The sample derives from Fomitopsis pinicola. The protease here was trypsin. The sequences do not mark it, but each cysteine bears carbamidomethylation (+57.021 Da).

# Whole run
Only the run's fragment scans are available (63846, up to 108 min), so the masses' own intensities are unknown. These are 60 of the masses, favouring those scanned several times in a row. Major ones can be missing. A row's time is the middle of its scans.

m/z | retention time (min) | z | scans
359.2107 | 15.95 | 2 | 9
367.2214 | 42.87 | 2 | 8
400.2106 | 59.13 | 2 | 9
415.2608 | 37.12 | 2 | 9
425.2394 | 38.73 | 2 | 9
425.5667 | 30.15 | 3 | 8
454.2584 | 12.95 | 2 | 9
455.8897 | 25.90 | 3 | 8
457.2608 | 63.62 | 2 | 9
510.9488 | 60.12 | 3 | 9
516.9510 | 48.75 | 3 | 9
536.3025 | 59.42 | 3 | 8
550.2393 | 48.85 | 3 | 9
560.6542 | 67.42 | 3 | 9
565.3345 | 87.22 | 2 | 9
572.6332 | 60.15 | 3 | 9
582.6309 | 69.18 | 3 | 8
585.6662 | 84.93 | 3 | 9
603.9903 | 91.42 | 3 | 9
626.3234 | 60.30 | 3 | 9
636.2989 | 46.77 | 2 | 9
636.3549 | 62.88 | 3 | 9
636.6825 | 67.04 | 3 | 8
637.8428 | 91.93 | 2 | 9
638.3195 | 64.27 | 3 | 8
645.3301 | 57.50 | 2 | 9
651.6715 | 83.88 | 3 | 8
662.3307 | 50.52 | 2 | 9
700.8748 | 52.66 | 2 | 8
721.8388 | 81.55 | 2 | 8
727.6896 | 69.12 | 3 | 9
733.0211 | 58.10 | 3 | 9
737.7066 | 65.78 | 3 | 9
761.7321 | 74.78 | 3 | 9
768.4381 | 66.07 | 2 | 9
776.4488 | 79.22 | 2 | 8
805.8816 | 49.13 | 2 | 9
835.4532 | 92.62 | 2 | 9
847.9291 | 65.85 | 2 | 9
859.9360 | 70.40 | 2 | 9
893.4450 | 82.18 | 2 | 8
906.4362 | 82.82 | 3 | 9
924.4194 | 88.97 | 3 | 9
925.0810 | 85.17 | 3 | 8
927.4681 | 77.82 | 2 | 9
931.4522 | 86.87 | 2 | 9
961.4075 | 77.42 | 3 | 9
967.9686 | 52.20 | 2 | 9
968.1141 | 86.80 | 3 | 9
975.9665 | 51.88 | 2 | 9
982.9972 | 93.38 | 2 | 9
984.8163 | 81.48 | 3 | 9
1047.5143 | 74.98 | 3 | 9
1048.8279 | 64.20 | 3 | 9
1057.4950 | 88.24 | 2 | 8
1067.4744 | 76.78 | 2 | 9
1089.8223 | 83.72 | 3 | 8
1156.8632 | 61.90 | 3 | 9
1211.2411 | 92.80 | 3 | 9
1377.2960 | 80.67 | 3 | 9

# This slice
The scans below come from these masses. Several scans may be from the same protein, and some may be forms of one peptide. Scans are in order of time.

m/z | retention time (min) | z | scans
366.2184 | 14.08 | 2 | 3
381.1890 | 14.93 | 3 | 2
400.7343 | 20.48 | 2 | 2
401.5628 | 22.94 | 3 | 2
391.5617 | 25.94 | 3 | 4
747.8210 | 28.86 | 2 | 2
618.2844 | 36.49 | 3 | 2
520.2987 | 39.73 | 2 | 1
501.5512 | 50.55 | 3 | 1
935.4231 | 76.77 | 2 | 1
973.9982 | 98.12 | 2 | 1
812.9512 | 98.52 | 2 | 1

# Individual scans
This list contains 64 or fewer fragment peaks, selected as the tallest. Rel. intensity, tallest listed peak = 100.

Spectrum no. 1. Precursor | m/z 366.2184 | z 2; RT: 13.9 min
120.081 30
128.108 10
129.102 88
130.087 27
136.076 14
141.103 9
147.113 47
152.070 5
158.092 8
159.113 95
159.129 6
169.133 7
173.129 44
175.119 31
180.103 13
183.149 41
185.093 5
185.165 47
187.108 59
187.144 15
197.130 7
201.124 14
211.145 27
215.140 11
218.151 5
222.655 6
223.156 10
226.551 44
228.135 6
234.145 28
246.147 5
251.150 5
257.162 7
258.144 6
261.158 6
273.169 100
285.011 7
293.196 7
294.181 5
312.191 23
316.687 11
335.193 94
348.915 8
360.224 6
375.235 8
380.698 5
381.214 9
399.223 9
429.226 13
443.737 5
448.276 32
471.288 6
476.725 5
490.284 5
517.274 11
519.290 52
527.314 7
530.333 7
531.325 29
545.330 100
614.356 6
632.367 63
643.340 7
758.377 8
Peptide call: VSPITSK
How sure: 0.99
Protein: non-chaperonin molecular chaperone ATPase (FOMPIDRAFT_1054958, S8DPM8, Fomitopsis schrenkii)
Annotation:
120.081 30 ?
128.108 10 ?
129.102 88 y1-H2O
130.087 27 y1-NH3
136.076 14 ?
141.103 9 ?
147.113 47 y1
152.070 5 ?
158.092 8 ?
159.113 95 a2
159.129 6 ?
169.133 7 ?
173.129 44 ?
175.119 31 ?
180.103 13 ?
183.149 41 internal PI-CO
185.093 5 internal SP
185.165 47 ?
187.108 59 b2
187.144 15 internal IT-CO
197.130 7 internal IT-H2O
201.124 14 ?
211.145 27 internal PI
215.140 11 internal IT
218.151 5 ?
222.655 6 ?
223.156 10 ?
226.551 44 ?
228.135 6 ?
234.145 28 y2
246.147 5 ?
251.150 5 ?
257.162 7 ?
258.144 6 ?
261.158 6 ?
273.169 100 y5++
285.011 7 ?
293.196 7 ?
294.181 5 internal PIT-H2O
312.191 23 internal PIT
316.687 11 y6++
335.193 94 y3
348.915 8 ?
360.224 6 ?
375.235 8 ?
380.698 5 ?
381.214 9 ?
399.223 9 internal SPIT
429.226 13 ?
443.737 5 ?
448.276 32 y4
471.288 6 ?
476.725 5 ?
490.284 5 ?
517.274 11 ?
519.290 52 ?
527.314 7 y5-H2O
530.333 7 ?
531.325 29 ?
545.330 100 y5
614.356 6 y6-H2O
632.367 63 y6
643.340 7 ?
758.377 8 ?

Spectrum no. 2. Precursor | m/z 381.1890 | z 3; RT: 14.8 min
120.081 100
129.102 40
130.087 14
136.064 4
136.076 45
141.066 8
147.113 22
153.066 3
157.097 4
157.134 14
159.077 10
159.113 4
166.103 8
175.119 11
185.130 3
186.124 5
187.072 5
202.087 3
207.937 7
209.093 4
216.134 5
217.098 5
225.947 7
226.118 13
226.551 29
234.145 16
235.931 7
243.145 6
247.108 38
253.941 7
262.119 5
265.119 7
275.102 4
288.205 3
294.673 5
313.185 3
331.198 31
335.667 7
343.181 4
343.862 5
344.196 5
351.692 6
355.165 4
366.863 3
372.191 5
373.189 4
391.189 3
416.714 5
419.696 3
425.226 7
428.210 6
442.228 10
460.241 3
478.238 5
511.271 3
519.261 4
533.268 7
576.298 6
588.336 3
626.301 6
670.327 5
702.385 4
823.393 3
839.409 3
Peptide call: EYFNKEPSK
How sure: 0.99
Protein: non-chaperonin molecular chaperone ATPase (FOMPIDRAFT_1054958, S8DPM8, Fomitopsis schrenkii)
Annotation:
120.081 100 imm(F)
129.102 40 y1-H2O
130.087 14 y1-NH3
136.064 4 ?
136.076 45 imm(Y)
141.066 8 ?
147.113 22 y1
153.066 3 ?
157.097 4 y3-H2O++
157.134 14 ?
159.077 10 ?
159.113 4 ?
166.103 8 y3++
175.119 11 ?
185.130 3 ?
186.124 5 ?
187.072 5 ?
202.087 3 ?
207.937 7 ?
209.093 4 ?
216.134 5 y2-H2O
217.098 5 ?
225.947 7 ?
226.118 13 ?
226.551 29 ?
234.145 16 y2
235.931 7 ?
243.145 6 internal NK
247.108 38 ?
253.941 7 ?
262.119 5 internal FN
265.119 7 a2
275.102 4 b2-H2O
288.205 3 ?
294.673 5 y5++
313.185 3 y3-H2O
331.198 31 y3
335.667 7 ?
343.181 4 y6-NH3++
343.862 5 ?
344.196 5 ?
351.692 6 y6++
355.165 4 ?
366.863 3 ?
372.191 5 internal NKE
373.189 4 ?
391.189 3 ?
416.714 5 y7-NH3++
419.696 3 ?
425.226 7 y7++
428.210 6 ?
442.228 10 y4-H2O
460.241 3 y4
478.238 5 ?
511.271 3 ?
519.261 4 internal FNKE
533.268 7 ?
576.298 6 ?
588.336 3 y5
626.301 6 ?
670.327 5 ?
702.385 4 y6
823.393 3 ?
839.409 3 ?

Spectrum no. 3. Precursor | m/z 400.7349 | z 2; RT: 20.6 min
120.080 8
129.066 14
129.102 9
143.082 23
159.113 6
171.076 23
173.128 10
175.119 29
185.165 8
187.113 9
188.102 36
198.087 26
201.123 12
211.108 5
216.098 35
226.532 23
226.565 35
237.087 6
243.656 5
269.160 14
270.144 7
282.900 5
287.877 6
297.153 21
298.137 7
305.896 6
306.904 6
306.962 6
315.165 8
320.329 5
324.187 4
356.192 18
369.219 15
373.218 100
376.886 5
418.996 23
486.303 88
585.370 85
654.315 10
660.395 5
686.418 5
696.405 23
Peptide call: NTVIPTR
How sure: 0.99
Protein: non-chaperonin molecular chaperone ATPase (FOMPIDRAFT_1054958, S8DPM8, Fomitopsis schrenkii)
Annotation:
120.080 8 ?
129.066 14 ?
129.102 9 ?
143.082 23 ?
159.113 6 ?
171.076 23 ?
173.128 10 internal TV-CO
175.119 29 y1
185.165 8 ?
187.113 9 ?
188.102 36 a2
198.087 26 b2-H2O
201.123 12 internal TV
211.108 5 ?
216.098 35 b2
226.532 23 ?
226.565 35 ?
237.087 6 ?
243.656 5 y4++
269.160 14 ?
270.144 7 ?
282.900 5 ?
287.877 6 ?
297.153 21 b3-H2O
298.137 7 b3-NH3
305.896 6 ?
306.904 6 ?
306.962 6 ?
315.165 8 b3
320.329 5 ?
324.187 4 ?
356.192 18 y3-NH3
369.219 15 ?
373.218 100 y3
376.886 5 ?
418.996 23 ?
486.303 88 y4
585.370 85 y5
654.315 10 ?
660.395 5 ?
686.418 5 y6
696.405 23 ?

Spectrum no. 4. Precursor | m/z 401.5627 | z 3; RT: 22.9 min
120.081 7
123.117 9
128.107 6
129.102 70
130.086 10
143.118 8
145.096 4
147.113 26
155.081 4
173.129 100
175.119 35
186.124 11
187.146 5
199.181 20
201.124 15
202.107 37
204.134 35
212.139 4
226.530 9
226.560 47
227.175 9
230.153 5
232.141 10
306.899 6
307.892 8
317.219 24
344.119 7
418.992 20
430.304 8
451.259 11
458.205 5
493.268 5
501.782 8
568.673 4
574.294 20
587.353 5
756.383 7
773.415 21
Peptide call: SLTKDNNLLGK
How sure: 0.99
Protein: non-chaperonin molecular chaperone ATPase (FOMPIDRAFT_1054958, S8DPM8, Fomitopsis schrenkii)
Annotation:
120.081 7 ?
123.117 9 ?
128.107 6 ?
129.102 70 y1-H2O
130.086 10 y1-NH3
143.118 8 ?
145.096 4 ?
147.113 26 y1
155.081 4 ?
173.129 100 a2
175.119 35 ?
186.124 11 y2-H2O
187.146 5 ?
199.181 20 internal LL-CO
201.124 15 b2
202.107 37 ?
204.134 35 y2
212.139 4 ?
226.530 9 ?
226.560 47 ?
227.175 9 internal LL
230.153 5 ?
232.141 10 ?
306.899 6 ?
307.892 8 ?
317.219 24 y3
344.119 7 internal DNN
418.992 20 ?
430.304 8 y4
451.259 11 y8++
458.205 5 ?
493.268 5 y9-NH3++
501.782 8 y9++
568.673 4 ?
574.294 20 ?
587.353 5 ?
756.383 7 y7-NH3
773.415 21 y7

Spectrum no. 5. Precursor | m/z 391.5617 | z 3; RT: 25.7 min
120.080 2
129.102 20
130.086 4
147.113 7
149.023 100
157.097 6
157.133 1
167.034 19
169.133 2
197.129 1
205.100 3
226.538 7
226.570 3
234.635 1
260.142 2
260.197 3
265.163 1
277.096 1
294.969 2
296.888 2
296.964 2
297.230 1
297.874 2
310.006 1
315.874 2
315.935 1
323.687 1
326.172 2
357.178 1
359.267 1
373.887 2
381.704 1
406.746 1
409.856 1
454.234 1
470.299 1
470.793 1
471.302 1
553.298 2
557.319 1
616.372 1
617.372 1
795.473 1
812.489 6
Peptide call: TMKPVEQVLK
How sure: 0.90
Protein: non-chaperonin molecular chaperone ATPase (FOMPIDRAFT_1054958, S8DPM8, Fomitopsis schrenkii)
Annotation:
120.080 2 ?
129.102 20 y1-H2O
130.086 4 y1-NH3
147.113 7 y1
149.023 100 ?
157.097 6 ?
157.133 1 ?
167.034 19 ?
169.133 2 ?
197.129 1 ?
205.100 3 a2
226.538 7 ?
226.570 3 ?
234.635 1 ?
260.142 2 ?
260.197 3 y2
265.163 1 ?
277.096 1 ?
294.969 2 ?
296.888 2 ?
296.964 2 ?
297.230 1 ?
297.874 2 ?
310.006 1 ?
315.874 2 ?
315.935 1 ?
323.687 1 ?
326.172 2 ?
357.178 1 ?
359.267 1 y3
373.887 2 ?
381.704 1 ?
406.746 1 y7++
409.856 1 ?
454.234 1 ?
470.299 1 y4-NH3
470.793 1 y8++
471.302 1 ?
553.298 2 ?
557.319 1 b5
616.372 1 y5
617.372 1 ?
795.473 1 y7-NH3
812.489 6 y7

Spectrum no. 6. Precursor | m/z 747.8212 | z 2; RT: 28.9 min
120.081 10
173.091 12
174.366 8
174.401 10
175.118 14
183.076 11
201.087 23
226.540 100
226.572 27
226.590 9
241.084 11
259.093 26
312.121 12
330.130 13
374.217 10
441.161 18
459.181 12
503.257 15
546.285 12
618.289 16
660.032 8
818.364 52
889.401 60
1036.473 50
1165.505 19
Peptide call: EAEEFAAEDEAQR
How sure: 0.99
Protein: non-chaperonin molecular chaperone ATPase (FOMPIDRAFT_1054958, S8DPM8, Fomitopsis schrenkii)
Annotation:
120.081 10 imm(F)
173.091 12 a2
174.366 8 ?
174.401 10 ?
175.118 14 y1
183.076 11 b2-H2O
201.087 23 b2
226.540 100 ?
226.572 27 ?
226.590 9 ?
241.084 11 internal EE-H2O
259.093 26 internal EE
312.121 12 b3-H2O
330.130 13 b3
374.217 10 y3
441.161 18 b4-H2O
459.181 12 b4
503.257 15 y4
546.285 12 ?
618.289 16 y5
660.032 8 ?
818.364 52 y7
889.401 60 y8
1036.473 50 y9
1165.505 19 y10

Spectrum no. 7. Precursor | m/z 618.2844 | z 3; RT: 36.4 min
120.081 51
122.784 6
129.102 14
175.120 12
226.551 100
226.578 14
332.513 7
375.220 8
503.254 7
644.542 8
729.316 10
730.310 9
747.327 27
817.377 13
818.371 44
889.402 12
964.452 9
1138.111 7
Compared with scan 6, the neutral mass is about 358.20 Da heavier. Shared peaks include scan 6's y1, y4, y7 and y8. Shifted by that mass: that scan's b4 to 817.377 (b7 here).
Peptide call: MVKEAEEFAAEDEAQR
How sure: 0.90
Protein: non-chaperonin molecular chaperone ATPase (FOMPIDRAFT_1054958, S8DPM8, Fomitopsis schrenkii)
Annotation:
120.081 51 imm(F)
122.784 6 ?
129.102 14 ?
175.120 12 y1
226.551 100 ?
226.578 14 ?
332.513 7 ?
375.220 8 ?
503.254 7 y4
644.542 8 ?
729.316 10 y6-H2O
730.310 9 y6-NH3
747.327 27 y6
817.377 13 b7
818.371 44 y7
889.402 12 y8
964.452 9 b8
1138.111 7 ?

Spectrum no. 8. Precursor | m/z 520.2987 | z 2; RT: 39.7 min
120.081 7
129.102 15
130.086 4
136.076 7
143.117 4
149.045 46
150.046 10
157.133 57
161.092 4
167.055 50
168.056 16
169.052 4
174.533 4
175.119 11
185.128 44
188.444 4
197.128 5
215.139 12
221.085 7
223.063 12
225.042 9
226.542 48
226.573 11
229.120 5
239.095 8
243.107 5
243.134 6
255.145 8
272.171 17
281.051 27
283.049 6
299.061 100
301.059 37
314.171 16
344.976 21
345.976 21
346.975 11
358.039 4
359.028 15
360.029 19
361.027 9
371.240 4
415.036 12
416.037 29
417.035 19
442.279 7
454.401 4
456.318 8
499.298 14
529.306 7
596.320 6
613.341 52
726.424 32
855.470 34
Peptide call: ALEINGAVPR
How sure: 0.99
Protein: NAD-binding protein (FOMPIDRAFT_153578, S8FIU1, Fomitopsis schrenkii)
Annotation:
120.081 7 ?
129.102 15 ?
130.086 4 ?
136.076 7 ?
143.117 4 ?
149.045 46 ?
150.046 10 ?
157.133 57 a2
161.092 4 ?
167.055 50 ?
168.056 16 ?
169.052 4 ?
174.533 4 ?
175.119 11 y1
185.128 44 b2
188.444 4 ?
197.128 5 ?
215.139 12 ?
221.085 7 ?
223.063 12 ?
225.042 9 ?
226.542 48 ?
226.573 11 ?
229.120 5 ?
239.095 8 ?
243.107 5 internal NGA
243.134 6 ?
255.145 8 y2-NH3
272.171 17 y2
281.051 27 ?
283.049 6 ?
299.061 100 ?
301.059 37 ?
314.171 16 b3
344.976 21 ?
345.976 21 ?
346.975 11 ?
358.039 4 ?
359.028 15 ?
360.029 19 ?
361.027 9 ?
371.240 4 y3
415.036 12 ?
416.037 29 ?
417.035 19 ?
442.279 7 y4
454.401 4 ?
456.318 8 ?
499.298 14 y5
529.306 7 ?
596.320 6 y6-NH3
613.341 52 y6
726.424 32 y7
855.470 34 y8

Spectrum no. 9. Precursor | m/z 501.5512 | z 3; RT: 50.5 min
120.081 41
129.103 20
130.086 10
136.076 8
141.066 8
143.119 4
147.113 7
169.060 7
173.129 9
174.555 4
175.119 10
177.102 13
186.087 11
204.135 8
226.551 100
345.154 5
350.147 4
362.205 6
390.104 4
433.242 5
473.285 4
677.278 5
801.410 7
Peptide call: none found

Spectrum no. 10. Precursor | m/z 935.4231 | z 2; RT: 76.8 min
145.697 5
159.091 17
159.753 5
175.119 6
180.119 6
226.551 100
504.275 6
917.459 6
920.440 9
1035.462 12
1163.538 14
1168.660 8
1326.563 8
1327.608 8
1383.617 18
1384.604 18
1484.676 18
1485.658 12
Peptide call: AAGWTGYQDTWESLER
How sure: 0.90
Protein: NAD-binding protein (FOMPIDRAFT_153578, S8FIU1, Fomitopsis schrenkii)
Annotation:
145.697 5 ?
159.091 17 imm(W)
159.753 5 ?
175.119 6 y1
180.119 6 ?
226.551 100 ?
504.275 6 y4
917.459 6 ?
920.440 9 y7
1035.462 12 y8
1163.538 14 y9
1168.660 8 ?
1326.563 8 ?
1327.608 8 ?
1383.617 18 y11
1384.604 18 ?
1484.676 18 y12
1485.658 12 ?

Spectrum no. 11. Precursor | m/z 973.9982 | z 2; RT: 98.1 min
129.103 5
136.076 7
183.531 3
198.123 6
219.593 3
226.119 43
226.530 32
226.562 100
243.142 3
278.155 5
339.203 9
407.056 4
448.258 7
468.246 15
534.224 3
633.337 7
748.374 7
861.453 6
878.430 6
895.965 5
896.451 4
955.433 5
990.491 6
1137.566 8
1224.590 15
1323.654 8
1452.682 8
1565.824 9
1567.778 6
Peptide call: GVPQIEVSFEIDANGIMK
How sure: 0.99
Protein: non-chaperonin molecular chaperone ATPase (FOMPIDRAFT_1054958, S8DPM8, Fomitopsis schrenkii)
Annotation:
129.103 5 a2
136.076 7 ?
183.531 3 ?
198.123 6 ?
219.593 3 ?
226.119 43 ?
226.530 32 ?
226.562 100 ?
243.142 3 ?
278.155 5 y2
339.203 9 internal PQI
407.056 4 ?
448.258 7 y4
468.246 15 internal PQIE
534.224 3 ?
633.337 7 y6
748.374 7 y7
861.453 6 y8
878.430 6 ?
895.965 5 y16++
896.451 4 ?
955.433 5 ?
990.491 6 y9
1137.566 8 y10
1224.590 15 y11
1323.654 8 y12
1452.682 8 y13
1565.824 9 ?
1567.778 6 ?

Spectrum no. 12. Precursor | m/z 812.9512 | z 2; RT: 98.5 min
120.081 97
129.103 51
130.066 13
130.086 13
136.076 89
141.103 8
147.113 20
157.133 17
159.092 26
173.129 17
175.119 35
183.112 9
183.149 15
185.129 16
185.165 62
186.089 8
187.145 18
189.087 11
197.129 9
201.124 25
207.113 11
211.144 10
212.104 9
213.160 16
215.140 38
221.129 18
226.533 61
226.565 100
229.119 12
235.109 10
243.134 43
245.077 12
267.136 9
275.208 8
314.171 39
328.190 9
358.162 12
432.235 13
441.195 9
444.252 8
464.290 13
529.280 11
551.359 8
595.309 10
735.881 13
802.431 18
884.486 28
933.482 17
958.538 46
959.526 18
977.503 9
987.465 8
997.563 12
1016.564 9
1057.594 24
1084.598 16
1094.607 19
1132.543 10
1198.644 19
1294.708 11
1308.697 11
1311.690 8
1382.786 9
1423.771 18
Peptide call: IEALNSLSSFVFGLK
How sure: 0.99
Protein: non-chaperonin molecular chaperone ATPase (FOMPIDRAFT_1054958, S8DPM8, Fomitopsis schrenkii)
Annotation:
120.081 97 imm(F)
129.103 51 y1-H2O
130.066 13 ?
130.086 13 y1-NH3
136.076 89 ?
141.103 8 ?
147.113 20 y1
157.133 17 ?
159.092 26 ?
173.129 17 ?
175.119 35 ?
183.112 9 ?
183.149 15 ?
185.129 16 ?
185.165 62 ?
186.089 8 ?
187.145 18 ?
189.087 11 ?
197.129 9 ?
201.124 25 ?
207.113 11 ?
211.144 10 ?
212.104 9 ?
213.160 16 ?
215.140 38 a2
221.129 18 ?
226.533 61 ?
226.565 100 ?
229.119 12 ?
235.109 10 ?
243.134 43 b2
245.077 12 ?
267.136 9 ?
275.208 8 ?
314.171 39 b3
328.190 9 ?
358.162 12 ?
432.235 13 ?
441.195 9 ?
444.252 8 ?
464.290 13 y4
529.280 11 ?
551.359 8 ?
595.309 10 ?
735.881 13 ?
802.431 18 ?
884.486 28 y8
933.482 17 ?
958.538 46 ?
959.526 18 ?
977.503 9 ?
987.465 8 ?
997.563 12 y9
1016.564 9 ?
1057.594 24 ?
1084.598 16 y10
1094.607 19 ?
1132.543 10 ?
1198.644 19 y11
1294.708 11 y12-NH3
1308.697 11 b12
1311.690 8 ?
1382.786 9 y13
1423.771 18 ?

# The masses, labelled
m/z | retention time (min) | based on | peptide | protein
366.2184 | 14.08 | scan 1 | VSPITSK | non-chaperonin molecular chaperone ATPase (S8DPM8)
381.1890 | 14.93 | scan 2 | EYFNKEPSK | non-chaperonin molecular chaperone ATPase (S8DPM8)
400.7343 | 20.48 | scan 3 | NTVIPTR | non-chaperonin molecular chaperone ATPase (S8DPM8)
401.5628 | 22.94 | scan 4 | SLTKDNNLLGK | non-chaperonin molecular chaperone ATPase (S8DPM8)
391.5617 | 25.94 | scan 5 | TMKPVEQVLK | non-chaperonin molecular chaperone ATPase (S8DPM8)
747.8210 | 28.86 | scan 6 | EAEEFAAEDEAQR | non-chaperonin molecular chaperone ATPase (S8DPM8)
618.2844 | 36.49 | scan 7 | MVKEAEEFAAEDEAQR | non-chaperonin molecular chaperone ATPase (S8DPM8)
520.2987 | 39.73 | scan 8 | ALEINGAVPR | NAD-binding protein (S8FIU1)
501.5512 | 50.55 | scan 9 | not assigned | -
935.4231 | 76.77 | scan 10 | AAGWTGYQDTWESLER | NAD-binding protein (S8FIU1)
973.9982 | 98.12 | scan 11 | GVPQIEVSFEIDANGIMK | non-chaperonin molecular chaperone ATPase (S8DPM8)
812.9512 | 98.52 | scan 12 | IEALNSLSSFVFGLK | non-chaperonin molecular chaperone ATPase (S8DPM8)

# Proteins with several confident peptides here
- Scans 1, 2, 3, 4, 5, 6, 7, 11 and 12: 9 peptides of non-chaperonin molecular chaperone ATPase (FOMPIDRAFT_1054958, S8DPM8, Fomitopsis schrenkii). These scans cover residues 336-345, 375-383, 437-443, 468-478, 490-507, 538-553, 556-570 and 625-631 of its 655 residues.
- Scans 8 and 10: 2 peptides of NAD-binding protein (FOMPIDRAFT_153578, S8FIU1, Fomitopsis schrenkii). These scans cover residues 100-109 and 373-388 of its 413 residues.